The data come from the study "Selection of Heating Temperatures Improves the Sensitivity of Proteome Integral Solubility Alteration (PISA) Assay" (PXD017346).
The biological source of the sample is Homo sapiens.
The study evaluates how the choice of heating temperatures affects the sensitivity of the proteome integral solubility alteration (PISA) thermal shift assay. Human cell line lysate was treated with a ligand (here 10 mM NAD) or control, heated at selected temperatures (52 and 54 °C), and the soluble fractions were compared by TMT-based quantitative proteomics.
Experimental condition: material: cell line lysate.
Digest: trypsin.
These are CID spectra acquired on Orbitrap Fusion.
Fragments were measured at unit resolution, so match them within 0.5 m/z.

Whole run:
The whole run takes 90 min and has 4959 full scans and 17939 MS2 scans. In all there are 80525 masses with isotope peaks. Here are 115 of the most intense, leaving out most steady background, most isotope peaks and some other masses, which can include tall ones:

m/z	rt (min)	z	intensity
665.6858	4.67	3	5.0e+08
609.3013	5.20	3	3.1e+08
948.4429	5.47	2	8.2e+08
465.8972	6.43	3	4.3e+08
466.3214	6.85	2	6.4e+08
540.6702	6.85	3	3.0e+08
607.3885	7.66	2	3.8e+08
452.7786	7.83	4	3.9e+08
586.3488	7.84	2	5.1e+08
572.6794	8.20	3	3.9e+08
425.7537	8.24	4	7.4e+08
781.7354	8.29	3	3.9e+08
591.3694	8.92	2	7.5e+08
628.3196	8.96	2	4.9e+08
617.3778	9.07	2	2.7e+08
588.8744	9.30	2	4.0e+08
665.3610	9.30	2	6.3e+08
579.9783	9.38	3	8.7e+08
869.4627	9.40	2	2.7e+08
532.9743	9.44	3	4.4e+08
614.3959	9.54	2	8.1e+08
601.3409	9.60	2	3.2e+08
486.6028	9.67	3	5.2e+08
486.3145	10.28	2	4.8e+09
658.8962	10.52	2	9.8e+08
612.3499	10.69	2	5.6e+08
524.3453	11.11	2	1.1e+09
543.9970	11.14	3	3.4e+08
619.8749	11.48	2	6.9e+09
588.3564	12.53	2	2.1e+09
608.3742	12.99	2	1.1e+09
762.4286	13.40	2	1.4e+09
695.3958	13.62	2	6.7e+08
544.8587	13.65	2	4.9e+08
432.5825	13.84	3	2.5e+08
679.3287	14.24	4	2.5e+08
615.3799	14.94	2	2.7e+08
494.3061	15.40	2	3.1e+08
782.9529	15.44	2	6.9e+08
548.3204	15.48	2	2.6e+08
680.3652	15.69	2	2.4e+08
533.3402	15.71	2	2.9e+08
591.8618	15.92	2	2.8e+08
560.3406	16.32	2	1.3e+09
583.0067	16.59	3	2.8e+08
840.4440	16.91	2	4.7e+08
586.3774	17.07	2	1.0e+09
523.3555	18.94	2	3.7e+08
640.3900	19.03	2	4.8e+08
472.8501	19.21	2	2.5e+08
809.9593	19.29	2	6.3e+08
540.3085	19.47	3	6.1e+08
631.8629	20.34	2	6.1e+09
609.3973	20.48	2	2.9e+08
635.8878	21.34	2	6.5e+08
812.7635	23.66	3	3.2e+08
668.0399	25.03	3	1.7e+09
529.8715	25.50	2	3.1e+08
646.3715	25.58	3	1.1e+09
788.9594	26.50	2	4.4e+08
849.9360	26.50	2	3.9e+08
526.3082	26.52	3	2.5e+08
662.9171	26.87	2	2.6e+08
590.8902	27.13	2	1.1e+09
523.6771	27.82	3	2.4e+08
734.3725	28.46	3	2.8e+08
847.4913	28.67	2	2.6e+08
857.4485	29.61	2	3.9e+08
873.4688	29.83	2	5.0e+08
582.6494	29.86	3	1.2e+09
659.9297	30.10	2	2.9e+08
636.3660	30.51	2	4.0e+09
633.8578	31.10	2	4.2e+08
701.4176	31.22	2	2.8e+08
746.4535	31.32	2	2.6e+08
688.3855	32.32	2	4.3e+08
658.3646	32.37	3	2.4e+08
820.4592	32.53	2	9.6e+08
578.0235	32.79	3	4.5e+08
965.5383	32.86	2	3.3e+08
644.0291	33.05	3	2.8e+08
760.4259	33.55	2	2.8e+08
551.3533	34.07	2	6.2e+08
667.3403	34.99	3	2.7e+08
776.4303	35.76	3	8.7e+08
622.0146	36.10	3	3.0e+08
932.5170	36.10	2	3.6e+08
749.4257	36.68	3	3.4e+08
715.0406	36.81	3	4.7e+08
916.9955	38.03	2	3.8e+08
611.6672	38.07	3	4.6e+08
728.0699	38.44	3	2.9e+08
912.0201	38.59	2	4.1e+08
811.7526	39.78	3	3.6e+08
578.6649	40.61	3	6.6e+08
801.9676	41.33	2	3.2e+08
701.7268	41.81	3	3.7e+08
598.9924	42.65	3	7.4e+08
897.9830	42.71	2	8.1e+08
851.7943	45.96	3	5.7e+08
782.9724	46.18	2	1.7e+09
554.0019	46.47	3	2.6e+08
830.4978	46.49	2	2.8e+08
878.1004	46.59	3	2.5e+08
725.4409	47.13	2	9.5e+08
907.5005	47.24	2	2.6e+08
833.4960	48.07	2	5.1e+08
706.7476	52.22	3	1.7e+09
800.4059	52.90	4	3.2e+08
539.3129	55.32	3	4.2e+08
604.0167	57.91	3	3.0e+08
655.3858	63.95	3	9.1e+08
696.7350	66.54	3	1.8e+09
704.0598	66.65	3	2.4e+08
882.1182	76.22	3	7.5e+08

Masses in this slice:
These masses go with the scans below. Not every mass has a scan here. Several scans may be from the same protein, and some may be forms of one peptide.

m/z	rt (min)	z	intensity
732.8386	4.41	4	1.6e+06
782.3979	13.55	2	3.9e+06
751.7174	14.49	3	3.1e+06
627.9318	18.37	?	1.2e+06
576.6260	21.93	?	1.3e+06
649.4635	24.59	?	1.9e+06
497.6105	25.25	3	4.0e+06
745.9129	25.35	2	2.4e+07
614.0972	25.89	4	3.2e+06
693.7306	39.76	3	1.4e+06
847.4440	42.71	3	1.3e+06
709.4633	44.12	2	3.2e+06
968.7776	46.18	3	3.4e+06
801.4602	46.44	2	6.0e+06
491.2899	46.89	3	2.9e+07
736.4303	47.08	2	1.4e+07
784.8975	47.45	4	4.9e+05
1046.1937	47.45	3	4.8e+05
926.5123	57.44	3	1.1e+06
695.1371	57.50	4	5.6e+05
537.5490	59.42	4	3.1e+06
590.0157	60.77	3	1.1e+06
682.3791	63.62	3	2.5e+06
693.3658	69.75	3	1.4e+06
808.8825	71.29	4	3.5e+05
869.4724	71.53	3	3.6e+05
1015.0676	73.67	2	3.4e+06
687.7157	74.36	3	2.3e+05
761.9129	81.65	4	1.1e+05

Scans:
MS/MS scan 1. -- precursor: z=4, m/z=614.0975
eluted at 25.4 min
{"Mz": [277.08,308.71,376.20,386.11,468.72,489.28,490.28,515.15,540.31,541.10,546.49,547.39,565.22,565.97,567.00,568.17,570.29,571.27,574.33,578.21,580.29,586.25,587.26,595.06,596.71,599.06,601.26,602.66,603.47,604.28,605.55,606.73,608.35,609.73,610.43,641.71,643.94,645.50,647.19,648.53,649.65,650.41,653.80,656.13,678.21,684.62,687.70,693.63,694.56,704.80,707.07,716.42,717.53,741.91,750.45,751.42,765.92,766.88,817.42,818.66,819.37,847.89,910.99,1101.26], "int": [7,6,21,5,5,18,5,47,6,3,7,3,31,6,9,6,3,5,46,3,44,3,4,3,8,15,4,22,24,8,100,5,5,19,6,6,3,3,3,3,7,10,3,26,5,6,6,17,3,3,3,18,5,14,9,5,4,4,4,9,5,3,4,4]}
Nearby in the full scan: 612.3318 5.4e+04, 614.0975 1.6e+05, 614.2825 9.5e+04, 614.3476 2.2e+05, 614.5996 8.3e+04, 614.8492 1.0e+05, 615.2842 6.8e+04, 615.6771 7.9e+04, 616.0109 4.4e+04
Matches:
1) [TMT6plex]-DRDHFQLGTLSHTLNIK[TMT6plex] (99%)
Assigned peaks: {"y1": 376.20, "y2": 489.28, "y3": 603.47, "y4": 716.42, "y5": 817.42, "b6^2": 515.15, "b9^2": 650.41, "b10^2": 707.07, "b11^2": 750.45, "b12^2": 818.66, "b13^3": 580.29, "b16^3": 693.63, "prec-18^4": 609.73, "y2 M+1": 490.28, "y3 M+1": 604.28, "y4 M+1": 717.53}

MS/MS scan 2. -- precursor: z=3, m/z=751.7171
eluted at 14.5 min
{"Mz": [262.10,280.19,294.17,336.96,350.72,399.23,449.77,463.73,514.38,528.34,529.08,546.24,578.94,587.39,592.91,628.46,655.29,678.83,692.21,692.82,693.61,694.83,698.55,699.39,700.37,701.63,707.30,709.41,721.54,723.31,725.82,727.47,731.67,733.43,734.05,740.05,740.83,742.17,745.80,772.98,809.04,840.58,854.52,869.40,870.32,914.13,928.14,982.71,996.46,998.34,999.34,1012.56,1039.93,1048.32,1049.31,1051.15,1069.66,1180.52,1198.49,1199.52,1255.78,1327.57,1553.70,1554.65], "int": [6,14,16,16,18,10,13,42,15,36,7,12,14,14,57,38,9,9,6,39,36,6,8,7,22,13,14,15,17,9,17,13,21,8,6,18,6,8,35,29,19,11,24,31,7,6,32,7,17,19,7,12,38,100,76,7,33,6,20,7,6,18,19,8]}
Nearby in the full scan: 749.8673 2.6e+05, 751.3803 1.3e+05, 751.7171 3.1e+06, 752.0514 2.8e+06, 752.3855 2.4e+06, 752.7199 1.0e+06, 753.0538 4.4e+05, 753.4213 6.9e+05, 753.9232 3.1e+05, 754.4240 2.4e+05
Matches:
1) [TMT6plex]-K[TMT6plex]LPEEEAEC[Carbamidomethyl]YFHSR (99%)
Assigned peaks: {"y2": 262.10, "y3": 399.23, "y4": 546.24, "y5": 709.41, "y6": 869.40, "y7": 998.34, "y8": 1069.66, "y9": 1198.49, "y10": 1327.57, "y12": 1553.70, "b1": 587.39, "b1^2": 294.17, "b2^2": 350.72, "b4^2": 463.73, "b5^2": 528.34, "b6^2": 592.91, "b7": 1255.78, "b7^2": 628.46, "b8^2": 692.82, "b9^2": 772.98, "b10^2": 854.52, "b11^2": 928.14, "b12^2": 996.46, "b13^2": 1039.93, "y9-18": 1180.52, "y10-18^2": 655.29, "prec-18^3": 745.80, "y6 M+1": 870.32, "y7 M+1": 999.34, "y9 M+1": 1199.52, "y12 M+1": 1554.65}

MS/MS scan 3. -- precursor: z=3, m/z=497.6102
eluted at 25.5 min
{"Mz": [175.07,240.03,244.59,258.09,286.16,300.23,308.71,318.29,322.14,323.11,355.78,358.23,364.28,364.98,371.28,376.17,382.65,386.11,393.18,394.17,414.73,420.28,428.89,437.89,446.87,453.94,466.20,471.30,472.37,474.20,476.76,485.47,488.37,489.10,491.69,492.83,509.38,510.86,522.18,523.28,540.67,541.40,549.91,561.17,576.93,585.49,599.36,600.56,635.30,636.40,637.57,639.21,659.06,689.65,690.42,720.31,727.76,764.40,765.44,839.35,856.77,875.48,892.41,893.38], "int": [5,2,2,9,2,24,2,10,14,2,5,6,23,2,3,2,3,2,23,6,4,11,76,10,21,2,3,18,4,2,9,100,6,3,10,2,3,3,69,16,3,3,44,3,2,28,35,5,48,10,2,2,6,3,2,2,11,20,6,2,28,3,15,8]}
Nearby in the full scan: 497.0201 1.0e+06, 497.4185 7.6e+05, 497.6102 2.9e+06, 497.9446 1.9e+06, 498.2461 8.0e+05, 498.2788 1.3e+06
Matches:
1) [TMT6plex]-QLQQELEAFR (99%)
Assigned peaks: {"y1": 175.07, "y2": 322.14, "y3": 393.18, "y4": 522.18, "y5": 635.30, "y5^2": 318.29, "y6": 764.40, "y6^2": 382.65, "y7": 892.41, "y7^2": 446.87, "y8^2": 510.86, "b1": 358.23, "b2": 471.30, "b3": 599.36, "b3^2": 300.23, "b4^2": 364.28, "b5^2": 428.89, "b6^2": 485.47, "b7^2": 549.91, "b8^2": 585.49, "b9^2": 659.06, "y7-18^2": 437.89, "b6-18^2 or b6-17^2": 476.76, "prec-18^3": 491.69, "y3 M+1": 394.17, "b2 M+1": 472.37, "y4 M+1": 523.28, "b3 M+1": 600.56, "y5 M+1": 636.40, "y6 M+1": 765.44, "y7 M+1": 893.38}

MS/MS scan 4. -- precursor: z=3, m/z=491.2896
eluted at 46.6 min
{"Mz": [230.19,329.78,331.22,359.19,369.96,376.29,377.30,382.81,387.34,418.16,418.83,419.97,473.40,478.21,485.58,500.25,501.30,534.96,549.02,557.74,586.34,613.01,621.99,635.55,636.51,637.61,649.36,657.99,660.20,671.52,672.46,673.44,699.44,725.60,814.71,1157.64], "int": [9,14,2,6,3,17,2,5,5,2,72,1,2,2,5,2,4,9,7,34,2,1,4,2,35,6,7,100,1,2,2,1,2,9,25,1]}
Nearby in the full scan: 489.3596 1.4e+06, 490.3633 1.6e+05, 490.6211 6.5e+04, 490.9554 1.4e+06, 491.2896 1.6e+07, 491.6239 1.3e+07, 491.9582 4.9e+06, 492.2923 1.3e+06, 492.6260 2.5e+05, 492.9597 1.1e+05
Matches: no reliable match

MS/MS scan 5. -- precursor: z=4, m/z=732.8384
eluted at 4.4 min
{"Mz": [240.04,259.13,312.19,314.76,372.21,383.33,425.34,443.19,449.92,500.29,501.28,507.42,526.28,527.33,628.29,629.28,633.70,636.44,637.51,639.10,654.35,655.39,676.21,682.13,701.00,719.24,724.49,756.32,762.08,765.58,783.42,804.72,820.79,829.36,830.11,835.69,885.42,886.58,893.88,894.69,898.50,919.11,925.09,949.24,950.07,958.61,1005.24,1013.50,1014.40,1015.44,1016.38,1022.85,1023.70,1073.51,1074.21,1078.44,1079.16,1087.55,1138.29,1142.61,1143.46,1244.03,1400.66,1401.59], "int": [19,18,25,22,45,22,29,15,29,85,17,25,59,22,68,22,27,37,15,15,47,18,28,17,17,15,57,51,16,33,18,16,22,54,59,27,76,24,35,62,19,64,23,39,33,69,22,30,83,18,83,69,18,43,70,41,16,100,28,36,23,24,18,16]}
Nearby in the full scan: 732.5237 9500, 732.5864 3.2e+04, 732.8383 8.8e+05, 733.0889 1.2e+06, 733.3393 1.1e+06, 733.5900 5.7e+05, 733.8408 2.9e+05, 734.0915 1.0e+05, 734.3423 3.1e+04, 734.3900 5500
Matches:
1) AAQQQEEQEEK[TMT6plex]EEEDDEQTLHR (99%)
Assigned peaks: {"y2": 312.19, "y3": 425.34, "y4": 526.28, "y5": 654.35, "y6": 783.42, "y7": 898.50, "y7^2": 449.92, "y8": 1013.50, "y8^2": 507.42, "y9": 1142.61, "y10^2": 636.44, "y11": 1400.66, "y11^2": 701.00, "b12^2": 829.36, "b13^2": 893.88, "b14^2": 958.61, "b15^2": 1016.38, "b16^2": 1073.51, "b17^2": 1138.29, "b21^3": 919.11, "y5 M+1": 655.39, "y9 M+1": 1143.46, "y11 M+1": 1401.59}

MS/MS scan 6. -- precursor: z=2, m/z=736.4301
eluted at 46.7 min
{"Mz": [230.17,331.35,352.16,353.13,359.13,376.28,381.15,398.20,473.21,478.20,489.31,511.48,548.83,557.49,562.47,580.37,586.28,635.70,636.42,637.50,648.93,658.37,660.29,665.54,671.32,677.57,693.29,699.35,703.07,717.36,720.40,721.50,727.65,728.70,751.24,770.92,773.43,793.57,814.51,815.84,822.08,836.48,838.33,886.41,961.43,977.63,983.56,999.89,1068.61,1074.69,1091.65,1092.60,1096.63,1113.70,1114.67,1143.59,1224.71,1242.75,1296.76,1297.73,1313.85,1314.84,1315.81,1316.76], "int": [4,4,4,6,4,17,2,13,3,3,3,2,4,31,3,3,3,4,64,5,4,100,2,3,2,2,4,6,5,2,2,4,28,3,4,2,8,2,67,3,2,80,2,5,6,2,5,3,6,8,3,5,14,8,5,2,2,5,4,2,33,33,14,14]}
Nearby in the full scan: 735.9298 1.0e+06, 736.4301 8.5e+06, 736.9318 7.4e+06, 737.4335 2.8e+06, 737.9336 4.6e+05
Matches:
1) [TMT6plex]-ENLLDFIK[TMT6plex], carrying a sodium ion in place of a proton (+21.982 Da) at an undetermined site (90%)
Assigned peaks: {"y1": 376.28, "y2": 489.31, "y3": 636.42, "y4": 773.43, "y5": 886.41, "y7": 1113.70, "y7^2": 557.49, "b2": 473.21, "b3": 586.28, "b4": 699.35, "b5": 836.48, "b6": 983.56, "b7": 1096.63, "a1": 331.35, "a7": 1068.61, "prec-18^2": 727.65, "y3 M+1": 637.50, "y7 M+1": 1114.67}

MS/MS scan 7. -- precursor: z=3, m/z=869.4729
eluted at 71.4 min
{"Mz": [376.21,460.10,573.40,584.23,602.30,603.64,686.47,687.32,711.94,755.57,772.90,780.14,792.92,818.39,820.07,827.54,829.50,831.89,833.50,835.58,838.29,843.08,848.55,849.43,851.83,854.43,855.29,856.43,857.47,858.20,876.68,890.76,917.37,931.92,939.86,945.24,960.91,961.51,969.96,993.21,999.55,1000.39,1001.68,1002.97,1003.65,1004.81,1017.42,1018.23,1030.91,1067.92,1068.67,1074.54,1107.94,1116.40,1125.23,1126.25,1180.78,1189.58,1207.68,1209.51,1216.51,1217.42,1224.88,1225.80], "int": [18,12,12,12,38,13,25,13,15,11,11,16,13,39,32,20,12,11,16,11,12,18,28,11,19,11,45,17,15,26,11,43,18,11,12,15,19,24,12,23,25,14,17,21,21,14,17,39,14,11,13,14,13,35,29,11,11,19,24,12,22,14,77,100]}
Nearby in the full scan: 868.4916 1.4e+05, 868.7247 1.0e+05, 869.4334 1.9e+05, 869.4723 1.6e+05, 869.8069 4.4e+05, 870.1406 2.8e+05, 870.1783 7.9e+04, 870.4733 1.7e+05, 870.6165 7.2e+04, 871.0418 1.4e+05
Matches:
1) [TMT6plex]-ETLISWLQAQMLNPQPEK[TMT6plex] with a sodium ion in place of a proton (+21.982 Da); the site is not settled (25%)
Assigned peaks: {"y1": 376.21, "y8": 1207.68, "y13^2": 917.37, "y14^2": 960.91, "y15^2": 1017.42, "b2": 460.10, "b3": 573.40, "b4": 686.47, "b17^2": 1116.40, "b5-18": 755.57, "b4 M+1": 687.32}

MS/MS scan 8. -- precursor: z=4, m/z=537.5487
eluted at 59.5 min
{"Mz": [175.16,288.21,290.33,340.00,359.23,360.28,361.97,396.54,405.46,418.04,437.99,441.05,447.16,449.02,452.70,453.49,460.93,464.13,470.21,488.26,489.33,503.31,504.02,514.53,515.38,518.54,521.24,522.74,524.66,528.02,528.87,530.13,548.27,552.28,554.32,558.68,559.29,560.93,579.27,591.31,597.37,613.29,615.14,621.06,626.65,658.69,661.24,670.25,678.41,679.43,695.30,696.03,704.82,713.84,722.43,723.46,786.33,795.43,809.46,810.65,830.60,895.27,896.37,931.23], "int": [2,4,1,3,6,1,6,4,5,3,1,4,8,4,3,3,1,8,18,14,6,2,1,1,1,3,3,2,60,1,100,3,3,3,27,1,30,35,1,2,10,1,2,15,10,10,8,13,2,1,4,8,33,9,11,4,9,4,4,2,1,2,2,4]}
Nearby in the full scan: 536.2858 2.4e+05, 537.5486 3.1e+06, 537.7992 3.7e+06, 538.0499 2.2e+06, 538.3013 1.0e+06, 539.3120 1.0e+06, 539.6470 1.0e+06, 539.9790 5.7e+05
Matches:
1) [TMT6plex]-HVLVILTDMSSYAEALR (99%)
Assigned peaks: {"y2": 288.21, "y3": 359.23, "y4": 488.26, "y5": 559.29, "y6": 722.43, "y7": 809.46, "y8": 896.37, "y8^2": 449.02, "b8^2": 560.93, "b9^2": 626.65, "b11^2": 713.84, "y4-18": 470.21, "b12-18^2 or b12-17^2": 786.33, "y3 M+1": 360.28, "y4 M+1": 489.33, "y6 M+1": 723.46, "y7 M+1": 810.65}

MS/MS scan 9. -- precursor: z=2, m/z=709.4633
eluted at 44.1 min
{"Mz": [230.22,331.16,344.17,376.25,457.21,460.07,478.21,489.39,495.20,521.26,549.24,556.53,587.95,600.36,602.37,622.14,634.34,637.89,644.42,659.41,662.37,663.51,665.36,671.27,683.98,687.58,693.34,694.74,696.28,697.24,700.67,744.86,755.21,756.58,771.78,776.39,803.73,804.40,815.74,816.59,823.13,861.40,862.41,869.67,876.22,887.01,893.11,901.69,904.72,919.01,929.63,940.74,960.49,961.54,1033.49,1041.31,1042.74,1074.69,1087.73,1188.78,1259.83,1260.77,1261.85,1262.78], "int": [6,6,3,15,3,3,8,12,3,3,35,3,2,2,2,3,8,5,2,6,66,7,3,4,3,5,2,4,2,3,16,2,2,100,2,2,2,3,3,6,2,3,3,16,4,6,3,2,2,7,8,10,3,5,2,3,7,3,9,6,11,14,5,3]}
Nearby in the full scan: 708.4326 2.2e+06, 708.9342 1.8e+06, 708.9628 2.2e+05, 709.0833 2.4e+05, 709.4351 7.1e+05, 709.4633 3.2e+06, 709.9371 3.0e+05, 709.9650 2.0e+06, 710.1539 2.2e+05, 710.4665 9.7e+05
Matches:
1) [TMT6plex]-TFALPGIIK[TMT6plex] (99%)
Assigned peaks: {"y1": 376.25, "y2": 489.39, "y3": 602.37, "y4": 659.41, "y5": 756.58, "y6": 869.67, "y7": 940.74, "y8": 1087.73, "b1": 331.16, "b2": 478.21, "b3": 549.24, "b4": 662.37, "b6": 816.59, "b7": 929.63, "b8": 1042.74, "b4-18": 644.42, "a3": 521.26, "prec-18^2": 700.67, "b4 M+1": 663.51}

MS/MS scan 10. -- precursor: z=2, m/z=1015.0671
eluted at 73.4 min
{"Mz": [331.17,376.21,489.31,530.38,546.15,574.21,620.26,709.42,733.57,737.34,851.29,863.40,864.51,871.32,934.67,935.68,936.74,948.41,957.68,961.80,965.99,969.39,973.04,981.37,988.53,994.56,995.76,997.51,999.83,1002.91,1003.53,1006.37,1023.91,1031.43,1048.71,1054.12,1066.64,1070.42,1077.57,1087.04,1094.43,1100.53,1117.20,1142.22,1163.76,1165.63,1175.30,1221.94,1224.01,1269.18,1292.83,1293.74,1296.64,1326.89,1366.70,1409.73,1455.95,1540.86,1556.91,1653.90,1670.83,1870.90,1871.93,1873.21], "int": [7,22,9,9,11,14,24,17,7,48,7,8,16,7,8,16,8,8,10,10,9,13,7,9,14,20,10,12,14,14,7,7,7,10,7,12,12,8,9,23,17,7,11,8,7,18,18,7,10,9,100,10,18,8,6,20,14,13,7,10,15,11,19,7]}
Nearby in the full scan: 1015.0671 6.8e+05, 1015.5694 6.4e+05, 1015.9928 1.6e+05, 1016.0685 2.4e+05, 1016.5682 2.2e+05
Matches:
1) [TMT6plex]-ENTYPFLAMIMLK[TMT6plex] (99%)
Assigned peaks: {"y1": 376.21, "y2": 489.31, "y3": 620.26, "y4": 733.57, "y5": 864.51, "y6": 935.68, "y7": 1048.71, "y9": 1292.83, "y10": 1455.95, "y11": 1556.91, "y12": 1670.83, "b3": 574.21, "b4": 737.34, "b6": 981.37, "b7": 1094.43, "b8": 1165.63, "b9": 1296.64, "b10": 1409.73, "b11": 1540.86, "b12": 1653.90, "b7-17": 1077.57, "a1": 331.17, "a3": 546.15, "a4": 709.42, "y6 M+1": 936.74, "y9 M+1": 1293.74}

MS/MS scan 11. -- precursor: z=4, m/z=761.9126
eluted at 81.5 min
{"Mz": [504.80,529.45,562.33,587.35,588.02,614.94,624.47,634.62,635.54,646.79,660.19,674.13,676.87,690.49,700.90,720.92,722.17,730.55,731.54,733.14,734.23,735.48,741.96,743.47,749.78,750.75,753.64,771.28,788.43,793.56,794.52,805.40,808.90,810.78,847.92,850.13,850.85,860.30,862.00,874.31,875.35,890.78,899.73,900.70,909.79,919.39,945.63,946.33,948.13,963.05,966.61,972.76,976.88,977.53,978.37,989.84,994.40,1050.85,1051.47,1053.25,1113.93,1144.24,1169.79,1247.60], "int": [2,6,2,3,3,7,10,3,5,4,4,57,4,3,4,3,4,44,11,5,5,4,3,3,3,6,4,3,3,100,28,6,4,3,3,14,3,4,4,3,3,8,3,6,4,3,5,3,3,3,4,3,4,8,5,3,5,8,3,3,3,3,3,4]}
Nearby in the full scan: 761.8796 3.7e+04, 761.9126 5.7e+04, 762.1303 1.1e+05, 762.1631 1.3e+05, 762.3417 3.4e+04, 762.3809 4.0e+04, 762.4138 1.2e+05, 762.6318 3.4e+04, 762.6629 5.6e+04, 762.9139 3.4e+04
Matches:
1) [TMT6plex]-MIIC[Carbamidomethyl]LEEEVLPFIPSASEHMLK[TMT6plex] (90%)
Assigned peaks: {"y12^2": 793.56, "y13^2": 850.13, "b3": 587.35, "b8": 1247.60, "b8^2": 624.47, "b9^2": 674.13, "b10^2": 730.55}

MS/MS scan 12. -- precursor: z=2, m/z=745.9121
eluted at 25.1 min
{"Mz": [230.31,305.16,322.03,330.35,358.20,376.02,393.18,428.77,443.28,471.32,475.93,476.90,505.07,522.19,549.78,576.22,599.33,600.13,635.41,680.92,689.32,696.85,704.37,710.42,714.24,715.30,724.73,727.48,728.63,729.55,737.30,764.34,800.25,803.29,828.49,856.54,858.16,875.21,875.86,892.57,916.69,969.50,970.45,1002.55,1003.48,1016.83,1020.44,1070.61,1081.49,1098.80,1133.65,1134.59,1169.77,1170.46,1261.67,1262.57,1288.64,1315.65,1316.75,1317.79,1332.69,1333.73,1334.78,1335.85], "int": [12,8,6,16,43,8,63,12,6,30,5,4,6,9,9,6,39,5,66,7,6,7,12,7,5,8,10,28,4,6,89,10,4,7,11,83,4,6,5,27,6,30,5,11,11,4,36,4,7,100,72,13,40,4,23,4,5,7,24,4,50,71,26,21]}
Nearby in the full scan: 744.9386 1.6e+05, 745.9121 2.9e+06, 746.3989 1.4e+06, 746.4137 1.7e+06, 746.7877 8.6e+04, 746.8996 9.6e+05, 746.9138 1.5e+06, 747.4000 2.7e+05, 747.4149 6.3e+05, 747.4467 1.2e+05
Same neutral mass as scan 3, in a different charge state and at about the same time. Shared peaks include scan 3's b2, b3, y2, y3, y4, y5, y6 and y7.
Matches:
1) [TMT6plex]-QLQQELEAFR (99%)
Assigned peaks: {"y2": 322.03, "y3": 393.18, "y4": 522.19, "y5": 635.41, "y6": 764.34, "y7": 892.57, "y8": 1020.44, "y9": 1133.65, "b1": 358.20, "b2": 471.32, "b3": 599.33, "b4": 727.48, "b5": 856.54, "b6": 969.50, "b7": 1098.80, "b8": 1169.77, "b9": 1316.75, "y2-17": 305.16, "y8-18": 1002.55, "y8-17": 1003.48, "b4-17": 710.42, "b7-17": 1081.49, "a1": 330.35, "a2": 443.28, "a5": 828.49, "a7": 1070.61, "prec-18^2": 737.30, "b4 M+1": 728.63, "b6 M+1": 970.45, "y9 M+1": 1134.59, "b9 M+1": 1317.79}

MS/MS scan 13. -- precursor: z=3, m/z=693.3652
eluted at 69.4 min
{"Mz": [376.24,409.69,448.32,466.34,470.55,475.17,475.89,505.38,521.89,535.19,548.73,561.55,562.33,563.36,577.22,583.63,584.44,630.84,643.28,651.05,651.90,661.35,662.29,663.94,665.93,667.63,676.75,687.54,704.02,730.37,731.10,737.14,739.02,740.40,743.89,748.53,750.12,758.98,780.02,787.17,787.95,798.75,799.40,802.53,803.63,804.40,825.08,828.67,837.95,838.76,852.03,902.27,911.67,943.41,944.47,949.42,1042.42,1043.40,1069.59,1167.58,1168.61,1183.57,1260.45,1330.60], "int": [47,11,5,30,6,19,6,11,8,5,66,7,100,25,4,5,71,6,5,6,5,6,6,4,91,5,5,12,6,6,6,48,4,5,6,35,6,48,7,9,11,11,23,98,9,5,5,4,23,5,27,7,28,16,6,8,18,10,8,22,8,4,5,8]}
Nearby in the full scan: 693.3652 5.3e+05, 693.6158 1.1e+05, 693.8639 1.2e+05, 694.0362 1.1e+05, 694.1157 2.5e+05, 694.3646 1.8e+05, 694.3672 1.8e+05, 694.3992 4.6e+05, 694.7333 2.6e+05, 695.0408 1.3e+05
Matches:
1) [TMT6plex]-VMAYFVENFWGEK[TMT6plex] (99%)
Assigned peaks: {"y1": 376.24, "y2": 505.38, "y3": 562.33, "y4": 748.53, "y5^2": 448.32, "b7": 1069.59, "b8": 1183.57, "b9": 1330.60, "b9^2": 665.93, "b10^2": 758.98, "b11^2": 787.17, "b12^2": 852.03, "y4-18": 730.37, "prec-18^3": 687.54, "y3 M+1": 563.36}

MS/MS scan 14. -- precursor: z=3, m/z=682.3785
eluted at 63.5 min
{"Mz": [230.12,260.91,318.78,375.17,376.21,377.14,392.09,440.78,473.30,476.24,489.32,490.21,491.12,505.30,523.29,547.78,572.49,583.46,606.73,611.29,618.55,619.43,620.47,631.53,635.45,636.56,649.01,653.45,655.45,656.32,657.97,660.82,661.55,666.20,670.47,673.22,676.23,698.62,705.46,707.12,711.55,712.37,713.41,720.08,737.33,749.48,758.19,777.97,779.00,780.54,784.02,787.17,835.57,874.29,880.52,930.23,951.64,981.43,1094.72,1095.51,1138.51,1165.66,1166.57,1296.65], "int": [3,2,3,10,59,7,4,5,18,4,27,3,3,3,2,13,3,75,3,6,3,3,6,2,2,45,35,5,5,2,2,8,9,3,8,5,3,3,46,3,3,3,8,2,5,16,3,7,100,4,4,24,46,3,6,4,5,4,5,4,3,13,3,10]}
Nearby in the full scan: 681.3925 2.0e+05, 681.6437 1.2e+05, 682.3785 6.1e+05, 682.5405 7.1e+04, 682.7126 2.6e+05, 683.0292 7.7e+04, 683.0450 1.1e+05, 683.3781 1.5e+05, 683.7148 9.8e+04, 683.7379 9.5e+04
Relative to scan 10, this peptide measures about 15.99 Da heavier. The peaks in common include that scan's b4, b6, b7, b8, b9, y1 and y2. Shifted by that mass: that scan's y3 to 636.56, y4 to 749.48, y5 to 880.52, y6 to 951.64.
Matches:
1) [TMT6plex]-ENTYPFLAMIM[Oxidation]LK[TMT6plex] (99%)
Assigned peaks: {"y1": 376.21, "y2": 489.32, "y3": 636.56, "y3^2": 318.78, "y4": 749.48, "y4^2": 375.17, "y5": 880.52, "y5^2": 440.78, "y6": 951.64, "y6^2": 476.24, "y11^2": 787.17, "b2": 473.30, "b4": 737.33, "b6": 981.43, "b7": 1094.72, "b7^2": 547.78, "b8": 1165.66, "b8^2": 583.46, "b9": 1296.65, "b9^2": 649.01, "b10^2": 705.46, "b11^2": 779.00, "b12^2": 835.57, "y3-17": 619.43, "y1 M+1": 377.14, "y2 M+1": 490.21, "b8 M+1": 1166.57}

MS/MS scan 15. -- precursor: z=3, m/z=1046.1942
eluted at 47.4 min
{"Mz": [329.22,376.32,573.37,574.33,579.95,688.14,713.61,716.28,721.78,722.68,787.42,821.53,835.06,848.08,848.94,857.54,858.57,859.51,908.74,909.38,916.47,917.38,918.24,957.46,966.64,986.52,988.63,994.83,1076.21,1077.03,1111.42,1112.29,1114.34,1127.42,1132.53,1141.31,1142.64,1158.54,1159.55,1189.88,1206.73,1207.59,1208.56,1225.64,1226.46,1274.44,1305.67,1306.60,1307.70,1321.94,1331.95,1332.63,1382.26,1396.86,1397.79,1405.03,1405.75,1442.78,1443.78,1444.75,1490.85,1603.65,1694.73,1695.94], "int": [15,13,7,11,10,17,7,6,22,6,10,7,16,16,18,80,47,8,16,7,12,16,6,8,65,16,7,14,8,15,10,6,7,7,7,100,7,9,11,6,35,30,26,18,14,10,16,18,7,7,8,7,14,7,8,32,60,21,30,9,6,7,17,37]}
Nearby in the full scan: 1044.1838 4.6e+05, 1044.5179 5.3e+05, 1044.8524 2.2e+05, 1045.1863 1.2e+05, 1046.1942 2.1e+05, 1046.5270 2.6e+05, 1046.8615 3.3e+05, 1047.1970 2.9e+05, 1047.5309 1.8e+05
Matches:
1) [TMT6plex]-VPFDVEQNFHPEFDGYEPGEVVK[TMT6plex] (99%)
Assigned peaks: {"y1": 376.32, "y3": 574.33, "y6": 857.54, "y7": 986.52, "y9": 1206.73, "y13": 1694.73, "y13^2": 848.08, "y17^2": 1111.42, "y22^2": 1405.03, "b1": 329.22, "b3": 573.37, "b4": 688.14, "b5": 787.42, "b8": 1158.54, "b8^2": 579.95, "b9": 1305.67, "b10": 1442.78, "b10^2": 721.78, "b12^2": 835.06, "b13^2": 908.74, "b15^2": 994.83, "b16^2": 1076.21, "b21^2": 1331.95, "y8-17": 1132.53, "b6 or y14^2": 916.47, "y6 M+1": 858.57, "y9 M+1": 1207.59}

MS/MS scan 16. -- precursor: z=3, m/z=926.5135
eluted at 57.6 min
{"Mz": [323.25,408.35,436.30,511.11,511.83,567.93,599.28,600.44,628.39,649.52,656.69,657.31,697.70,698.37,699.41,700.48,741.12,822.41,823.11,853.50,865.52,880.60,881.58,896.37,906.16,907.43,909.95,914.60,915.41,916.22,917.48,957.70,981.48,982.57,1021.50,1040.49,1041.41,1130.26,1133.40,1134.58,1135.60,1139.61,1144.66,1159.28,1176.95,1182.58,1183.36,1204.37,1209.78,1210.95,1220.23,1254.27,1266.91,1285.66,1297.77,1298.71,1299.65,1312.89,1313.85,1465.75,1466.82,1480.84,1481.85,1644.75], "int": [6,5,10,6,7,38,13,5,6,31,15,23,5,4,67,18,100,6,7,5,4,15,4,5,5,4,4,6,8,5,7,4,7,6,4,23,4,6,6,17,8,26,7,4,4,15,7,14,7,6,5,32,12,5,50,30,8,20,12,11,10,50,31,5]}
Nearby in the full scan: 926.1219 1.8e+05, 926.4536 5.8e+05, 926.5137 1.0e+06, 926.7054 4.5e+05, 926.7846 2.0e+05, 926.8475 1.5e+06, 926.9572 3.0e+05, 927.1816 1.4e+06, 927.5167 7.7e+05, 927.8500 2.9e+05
Matches:
1) [TMT6plex]-AMPVAPGPALYPAPAYTPELGLVPR (90%)
Assigned peaks: {"y8": 880.60, "y9": 981.48, "y10": 1144.66, "y12": 1312.89, "y12^2": 657.31, "y14": 1480.84, "y14^2": 741.12, "y15^2": 822.41, "y17^2": 914.60, "y20^2": 1040.49, "b4": 628.39, "b5": 699.41, "b7": 853.50, "b9": 1021.50, "b10": 1134.58, "b10^2": 567.93, "b11": 1297.77, "b11^2": 649.52, "b13": 1465.75, "b22^2": 1204.37, "b5 M+1": 700.48, "y8 M+1": 881.58, "y9 M+1": 982.57, "b10 M+1": 1135.60, "b11 M+1": 1298.71, "y12 M+1": 1313.85, "b13 M+1": 1466.82, "y14 M+1": 1481.85}

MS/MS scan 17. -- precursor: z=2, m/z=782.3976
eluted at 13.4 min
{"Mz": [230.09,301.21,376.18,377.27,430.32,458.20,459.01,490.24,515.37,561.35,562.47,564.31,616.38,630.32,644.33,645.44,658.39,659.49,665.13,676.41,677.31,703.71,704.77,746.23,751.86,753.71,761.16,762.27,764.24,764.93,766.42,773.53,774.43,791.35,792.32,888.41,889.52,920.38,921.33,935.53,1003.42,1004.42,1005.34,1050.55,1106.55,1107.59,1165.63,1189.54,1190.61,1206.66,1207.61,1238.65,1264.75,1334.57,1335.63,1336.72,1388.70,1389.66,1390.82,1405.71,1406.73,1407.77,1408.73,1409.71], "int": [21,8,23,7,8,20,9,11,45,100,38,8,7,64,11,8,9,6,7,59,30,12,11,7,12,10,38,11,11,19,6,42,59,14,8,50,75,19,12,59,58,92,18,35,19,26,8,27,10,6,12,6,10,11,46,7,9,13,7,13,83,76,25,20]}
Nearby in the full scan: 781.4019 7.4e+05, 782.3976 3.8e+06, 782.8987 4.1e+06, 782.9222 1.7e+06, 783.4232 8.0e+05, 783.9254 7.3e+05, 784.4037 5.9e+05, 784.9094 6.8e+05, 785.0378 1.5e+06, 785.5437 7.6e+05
Matches:
1) [TMT6plex]-PMWEDDANK[TMT6plex] (99%)
Assigned peaks: {"y1": 376.18, "y2": 490.24, "y3": 561.35, "y4": 676.41, "y5": 791.35, "y6": 920.38, "y7": 1106.55, "b2": 458.20, "b3": 644.33, "b5": 888.41, "b6": 1003.42, "y4-18": 658.39, "a2": 430.32, "a3": 616.38, "prec-18^2": 773.53, "y1 M+1": 377.27, "y3 M+1": 562.47, "y4 M+1": 677.31, "y5 M+1": 792.32, "y6 M+1": 921.33}

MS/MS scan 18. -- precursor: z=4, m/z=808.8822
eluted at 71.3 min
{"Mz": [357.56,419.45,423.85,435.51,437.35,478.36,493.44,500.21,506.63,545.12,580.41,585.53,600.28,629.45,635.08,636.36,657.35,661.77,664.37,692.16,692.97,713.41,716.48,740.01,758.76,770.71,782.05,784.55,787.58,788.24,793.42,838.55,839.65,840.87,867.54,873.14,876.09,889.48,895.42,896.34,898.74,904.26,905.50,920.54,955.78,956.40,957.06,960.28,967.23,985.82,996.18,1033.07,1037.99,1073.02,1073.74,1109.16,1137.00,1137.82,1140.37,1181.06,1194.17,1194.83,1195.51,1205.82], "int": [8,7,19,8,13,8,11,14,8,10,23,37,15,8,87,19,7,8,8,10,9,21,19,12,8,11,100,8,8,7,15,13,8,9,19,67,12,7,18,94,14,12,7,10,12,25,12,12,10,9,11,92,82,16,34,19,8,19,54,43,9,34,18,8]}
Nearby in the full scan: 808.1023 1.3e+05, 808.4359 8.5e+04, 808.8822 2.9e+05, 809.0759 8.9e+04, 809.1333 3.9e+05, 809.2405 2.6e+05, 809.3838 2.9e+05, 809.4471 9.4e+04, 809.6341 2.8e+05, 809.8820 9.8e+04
Matches:
1) [TMT6plex]-IEQLC[Carbamidomethyl]SGAAYC[Carbamidomethyl]QFMDMLFPGC[Carbamidomethyl]VHLR (90%)
Assigned peaks: {"y7": 838.55, "y8^2": 493.44, "y14^2": 876.09, "y15^2": 956.40, "y16^3": 692.16, "y17^2": 1073.02, "y19^2": 1137.00, "y20^3": 787.58, "y21^3": 840.87, "b3": 600.28, "b4": 713.41, "b6": 960.28, "y7 M+1": 839.65}

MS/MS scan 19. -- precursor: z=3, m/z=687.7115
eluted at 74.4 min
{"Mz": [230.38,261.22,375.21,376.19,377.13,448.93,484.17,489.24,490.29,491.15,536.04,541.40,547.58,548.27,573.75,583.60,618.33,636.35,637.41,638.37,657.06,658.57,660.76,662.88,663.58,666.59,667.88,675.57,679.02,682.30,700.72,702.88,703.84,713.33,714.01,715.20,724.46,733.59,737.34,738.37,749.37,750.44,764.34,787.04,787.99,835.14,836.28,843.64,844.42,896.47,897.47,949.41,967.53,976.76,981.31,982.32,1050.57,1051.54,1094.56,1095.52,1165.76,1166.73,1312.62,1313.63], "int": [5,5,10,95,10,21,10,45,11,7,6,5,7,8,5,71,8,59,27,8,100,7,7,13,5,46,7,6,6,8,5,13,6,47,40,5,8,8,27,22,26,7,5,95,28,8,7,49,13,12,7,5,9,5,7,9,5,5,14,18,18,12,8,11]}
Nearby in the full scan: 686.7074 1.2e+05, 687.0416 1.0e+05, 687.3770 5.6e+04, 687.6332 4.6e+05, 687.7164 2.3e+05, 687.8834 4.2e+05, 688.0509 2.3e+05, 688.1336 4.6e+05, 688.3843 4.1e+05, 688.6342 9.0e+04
Relative to scan 14, the neutral mass is about 16.00 Da heavier. Recurring here: that scan's b7, b7^2, b8^2, y1, y2, y3, y4 and y4^2. Moved by the same mass, divided by the ion's charge: that scan's b9 to 1312.62, b9^2 to 657.06, b10^2 to 713.33, b11^2 to 787.04, b12^2 to 843.64.
Matches:
1) [TMT6plex]-ENTYPFLAM[Oxidation]IM[Oxidation]LK[TMT6plex] (99%)
Assigned peaks: {"y1": 376.19, "y2": 489.24, "y3": 636.35, "y4": 749.37, "y4^2": 375.21, "y5": 896.47, "y5^2": 448.93, "y6": 967.53, "y6^2": 484.17, "y9^2": 662.88, "b4": 737.34, "b6": 981.31, "b7": 1094.56, "b7^2": 548.27, "b8^2": 583.60, "b9": 1312.62, "b9^2": 657.06, "b10^2": 713.33, "b11^2": 787.04, "b12^2": 843.64, "y3-18": 618.33, "y1 M+1": 377.13, "y2 M+1": 490.29, "y3 M+1": 637.41, "y4 M+1": 750.44, "y5 M+1": 897.47}

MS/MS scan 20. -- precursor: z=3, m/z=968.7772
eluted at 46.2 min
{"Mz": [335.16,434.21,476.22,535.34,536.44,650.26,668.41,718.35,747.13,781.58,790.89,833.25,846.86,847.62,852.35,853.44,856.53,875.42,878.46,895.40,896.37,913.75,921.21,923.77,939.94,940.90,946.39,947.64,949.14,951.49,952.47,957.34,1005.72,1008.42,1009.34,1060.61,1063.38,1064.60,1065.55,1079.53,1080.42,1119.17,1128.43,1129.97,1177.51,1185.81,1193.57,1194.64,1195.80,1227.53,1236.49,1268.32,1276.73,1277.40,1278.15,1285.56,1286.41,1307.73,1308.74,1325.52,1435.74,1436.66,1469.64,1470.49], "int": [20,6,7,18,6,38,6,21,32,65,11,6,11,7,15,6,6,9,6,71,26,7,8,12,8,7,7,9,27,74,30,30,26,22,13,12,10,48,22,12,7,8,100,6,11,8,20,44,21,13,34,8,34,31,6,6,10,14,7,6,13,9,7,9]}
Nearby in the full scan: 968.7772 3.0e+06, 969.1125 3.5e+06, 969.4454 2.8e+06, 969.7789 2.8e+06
Matches:
1) [TMT6plex]-DC[Carbamidomethyl]YLAVIENQGSMDALNMDTVC[Carbamidomethyl]R (99%)
Assigned peaks: {"y2": 335.16, "y3": 434.21, "y4": 535.34, "y5": 650.26, "y7": 895.40, "y8": 1008.42, "y9": 1079.53, "y10": 1194.64, "y11": 1325.52, "y13": 1469.64, "y16^2": 921.21, "b3": 668.41, "b5": 852.35, "b6": 951.49, "b7": 1064.60, "b8": 1193.57, "b9": 1307.73, "b10": 1435.74, "b10^2": 718.35, "b11^2": 747.13, "b14^2": 913.75, "b15^2": 949.14, "b16^2": 1005.72, "b18^2": 1128.43, "b19^2": 1185.81, "b20^2": 1236.49, "b21^2": 1285.56, "y7-17": 878.46, "y10-17": 1177.51, "b13-18^2": 846.86, "b15-18^2": 939.94, "b21-18^2": 1276.73, "y4 M+1": 536.44, "b5 M+1": 853.44, "y7 M+1": 896.37, "b6 M+1": 952.47, "y8 M+1": 1009.34, "b7 M+1": 1065.55, "y9 M+1": 1080.42, "y10 M+1": 1195.80, "b9 M+1": 1308.74, "b10 M+1": 1436.66}

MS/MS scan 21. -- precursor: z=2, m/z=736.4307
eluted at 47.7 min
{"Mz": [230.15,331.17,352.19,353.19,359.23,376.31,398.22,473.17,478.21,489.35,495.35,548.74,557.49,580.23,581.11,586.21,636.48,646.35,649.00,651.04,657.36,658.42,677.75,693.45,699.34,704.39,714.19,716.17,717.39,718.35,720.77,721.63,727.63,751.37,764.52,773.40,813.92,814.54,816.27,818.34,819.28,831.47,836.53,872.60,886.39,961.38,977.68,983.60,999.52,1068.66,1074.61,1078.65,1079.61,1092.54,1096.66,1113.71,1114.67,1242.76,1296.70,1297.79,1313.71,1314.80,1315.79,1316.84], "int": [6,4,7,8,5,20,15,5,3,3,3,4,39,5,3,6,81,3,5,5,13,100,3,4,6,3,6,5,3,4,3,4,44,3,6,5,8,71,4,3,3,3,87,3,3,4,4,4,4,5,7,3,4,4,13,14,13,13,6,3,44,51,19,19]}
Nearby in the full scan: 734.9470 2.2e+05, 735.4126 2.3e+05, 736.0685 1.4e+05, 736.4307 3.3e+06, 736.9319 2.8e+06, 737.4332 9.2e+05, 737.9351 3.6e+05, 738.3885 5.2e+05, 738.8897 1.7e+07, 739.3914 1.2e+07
The same precursor as scan 6. The peaks in common include that scan's b6, b7, y1, y2, y3, y4, y7 and y7^2.
Matches:
1) [TMT6plex]-ENLLDFIK[TMT6plex] + a sodium ion in place of a proton (+21.982 Da) (site open) (90%)
Assigned peaks: {"y1": 376.31, "y2": 489.35, "y3": 636.48, "y4": 773.40, "y7": 1113.71, "y7^2": 557.49, "b1": 359.23, "b2": 473.17, "b4": 699.34, "b5": 836.53, "b6": 983.60, "b7": 1096.66, "b7-18": 1078.65, "b7-17": 1079.61, "a1": 331.17, "a7": 1068.66, "prec-18^2": 727.63}

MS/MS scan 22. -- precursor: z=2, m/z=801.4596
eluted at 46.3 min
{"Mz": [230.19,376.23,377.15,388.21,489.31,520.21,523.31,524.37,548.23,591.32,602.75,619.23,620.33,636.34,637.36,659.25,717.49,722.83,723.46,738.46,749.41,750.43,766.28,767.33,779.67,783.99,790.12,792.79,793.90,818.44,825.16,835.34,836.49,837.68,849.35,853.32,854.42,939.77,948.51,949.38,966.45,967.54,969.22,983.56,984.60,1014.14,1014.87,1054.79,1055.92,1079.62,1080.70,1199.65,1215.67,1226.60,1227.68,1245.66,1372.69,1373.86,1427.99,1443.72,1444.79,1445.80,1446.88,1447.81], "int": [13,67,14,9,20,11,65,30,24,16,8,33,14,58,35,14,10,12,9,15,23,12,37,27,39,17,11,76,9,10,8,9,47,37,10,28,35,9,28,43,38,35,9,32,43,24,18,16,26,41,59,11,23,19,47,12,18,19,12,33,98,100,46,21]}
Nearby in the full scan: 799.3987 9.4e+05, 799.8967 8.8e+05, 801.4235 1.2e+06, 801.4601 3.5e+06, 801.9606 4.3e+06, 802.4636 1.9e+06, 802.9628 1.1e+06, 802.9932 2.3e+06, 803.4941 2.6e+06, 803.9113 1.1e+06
Matches:
1) [TMT6plex]-GTC[Carbamidomethyl]AFSILFK[TMT6plex] (99%)
Assigned peaks: {"y1": 376.23, "y2": 523.31, "y3": 636.34, "y4": 749.41, "y5": 836.49, "y6": 983.56, "b2": 388.21, "b3": 548.23, "b4": 619.23, "b5": 766.28, "b6": 853.32, "b7": 966.45, "b8": 1079.62, "b9": 1226.60, "y5-18": 818.44, "b6-18": 835.34, "b7-18": 948.51, "a3": 520.21, "a4": 591.32, "prec-18^2": 792.79, "y1 M+1": 377.15, "y2 M+1": 524.37, "b4 M+1": 620.33, "y4 M+1": 750.43}

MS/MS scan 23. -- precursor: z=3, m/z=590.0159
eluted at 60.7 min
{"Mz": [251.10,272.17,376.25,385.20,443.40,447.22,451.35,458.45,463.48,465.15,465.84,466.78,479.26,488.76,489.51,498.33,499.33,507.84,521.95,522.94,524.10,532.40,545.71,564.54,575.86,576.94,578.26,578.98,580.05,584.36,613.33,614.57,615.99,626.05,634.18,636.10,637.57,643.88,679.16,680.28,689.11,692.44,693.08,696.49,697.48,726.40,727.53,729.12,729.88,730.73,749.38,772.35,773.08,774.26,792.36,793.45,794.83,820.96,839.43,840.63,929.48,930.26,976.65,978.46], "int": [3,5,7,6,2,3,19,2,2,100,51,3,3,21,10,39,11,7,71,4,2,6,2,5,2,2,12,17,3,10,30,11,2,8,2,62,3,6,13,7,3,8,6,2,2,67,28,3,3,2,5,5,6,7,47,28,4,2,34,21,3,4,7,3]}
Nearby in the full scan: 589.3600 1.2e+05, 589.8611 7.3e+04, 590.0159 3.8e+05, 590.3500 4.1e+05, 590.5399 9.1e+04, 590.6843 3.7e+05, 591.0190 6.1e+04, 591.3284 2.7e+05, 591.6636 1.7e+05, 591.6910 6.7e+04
Matches:
1) [TMT6plex]-TNSFLHILDILPR (99%)
Assigned peaks: {"y2": 272.17, "y3": 385.20, "y4": 498.33, "y5": 613.33, "y6": 726.40, "y7": 839.43, "y8": 976.65, "y8^2": 488.76, "b5": 792.36, "b6": 929.48, "b6^2": 465.15, "b7^2": 521.95, "b8^2": 578.26, "b9^2": 636.10, "b10^2": 692.44, "prec-18^3": 584.36, "y4 M+1": 499.33, "y6 M+1": 727.53, "b5 M+1": 793.45, "y7 M+1": 840.63}

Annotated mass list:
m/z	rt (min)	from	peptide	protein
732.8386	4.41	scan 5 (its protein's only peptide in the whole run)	AAQQQEEQEEK[TMT6plex]EEEDDEQTLHR	IGBP1 (rests on one peptide)
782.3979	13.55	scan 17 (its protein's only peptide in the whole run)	[TMT6plex]-PMWEDDANK[TMT6plex]	EIF4E2 (rests on one peptide)
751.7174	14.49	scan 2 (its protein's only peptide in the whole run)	[TMT6plex]-K[TMT6plex]LPEEEAEC[Carbamidomethyl]YFHSR	PNPO (rests on one peptide)
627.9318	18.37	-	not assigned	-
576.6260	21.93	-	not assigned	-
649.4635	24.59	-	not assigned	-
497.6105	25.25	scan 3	[TMT6plex]-QLQQELEAFR	PTPN23
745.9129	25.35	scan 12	[TMT6plex]-QLQQELEAFR	PTPN23
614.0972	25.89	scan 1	[TMT6plex]-DRDHFQLGTLSHTLNIK[TMT6plex]	AP3B1
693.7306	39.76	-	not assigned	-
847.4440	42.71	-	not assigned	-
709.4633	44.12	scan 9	[TMT6plex]-TFALPGIIK[TMT6plex]	FCHO2
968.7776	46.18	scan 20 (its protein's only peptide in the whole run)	[TMT6plex]-DC[Carbamidomethyl]YLAVIENQGSMDALNMDTVC[Carbamidomethyl]R	DCAF1 (rests on one peptide)
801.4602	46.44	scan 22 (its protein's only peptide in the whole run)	[TMT6plex]-GTC[Carbamidomethyl]AFSILFK[TMT6plex]	GAPVD1 (rests on one peptide)
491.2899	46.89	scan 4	not assigned	-
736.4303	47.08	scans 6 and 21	[TMT6plex]-ENLLDFIK[TMT6plex] with a sodium ion in place of a proton (+21.982 Da) (unlocalised)	P4HB
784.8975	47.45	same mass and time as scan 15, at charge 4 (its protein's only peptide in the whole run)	[TMT6plex]-VPFDVEQNFHPEFDGYEPGEVVK[TMT6plex]	PGGHG (rests on one peptide)
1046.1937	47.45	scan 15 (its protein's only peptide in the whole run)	[TMT6plex]-VPFDVEQNFHPEFDGYEPGEVVK[TMT6plex]	PGGHG (rests on one peptide)
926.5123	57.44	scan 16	[TMT6plex]-AMPVAPGPALYPAPAYTPELGLVPR	PTPN23
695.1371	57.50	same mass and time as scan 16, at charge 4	[TMT6plex]-AMPVAPGPALYPAPAYTPELGLVPR	PTPN23
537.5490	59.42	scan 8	[TMT6plex]-HVLVILTDMSSYAEALR	ATP6V1B2 (or a close relative)
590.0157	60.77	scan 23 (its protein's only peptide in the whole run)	[TMT6plex]-TNSFLHILDILPR	TRDMT1 (rests on one peptide)
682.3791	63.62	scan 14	[TMT6plex]-ENTYPFLAMIM[Oxidation]LK[TMT6plex]	FAF2
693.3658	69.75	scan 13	[TMT6plex]-VMAYFVENFWGEK[TMT6plex]	FCHO2
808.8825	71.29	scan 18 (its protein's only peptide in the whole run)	[TMT6plex]-IEQLC[Carbamidomethyl]SGAAYC[Carbamidomethyl]QFMDMLFPGC[Carbamidomethyl]VHLR	MAPRE3 (rests on one peptide)
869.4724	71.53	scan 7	[TMT6plex]-ETLISWLQAQMLNPQPEK[TMT6plex] + a sodium ion in place of a proton (+21.982 Da) (site open) (only a guess)	XPOT, if the peptide is right
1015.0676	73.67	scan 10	[TMT6plex]-ENTYPFLAMIMLK[TMT6plex]	FAF2
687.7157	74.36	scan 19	[TMT6plex]-ENTYPFLAM[Oxidation]IM[Oxidation]LK[TMT6plex]	FAF2
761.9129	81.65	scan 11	[TMT6plex]-MIIC[Carbamidomethyl]LEEEVLPFIPSASEHMLK[TMT6plex]	XPOT

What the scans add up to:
- Scans 3, 12 and 16: 2 peptides of Tyrosine-protein phosphatase non-receptor type 23 (PTPN23, Q9H3S7). These scans cover residues 812-836 and 1173-1182 of its 1636 residues.
- Scans 9 and 13: 2 peptides of F-BAR domain only protein 2 (FCHO2, Q0JRZ9). These scans cover residues 2-14 and 289-297 of its 810 residues.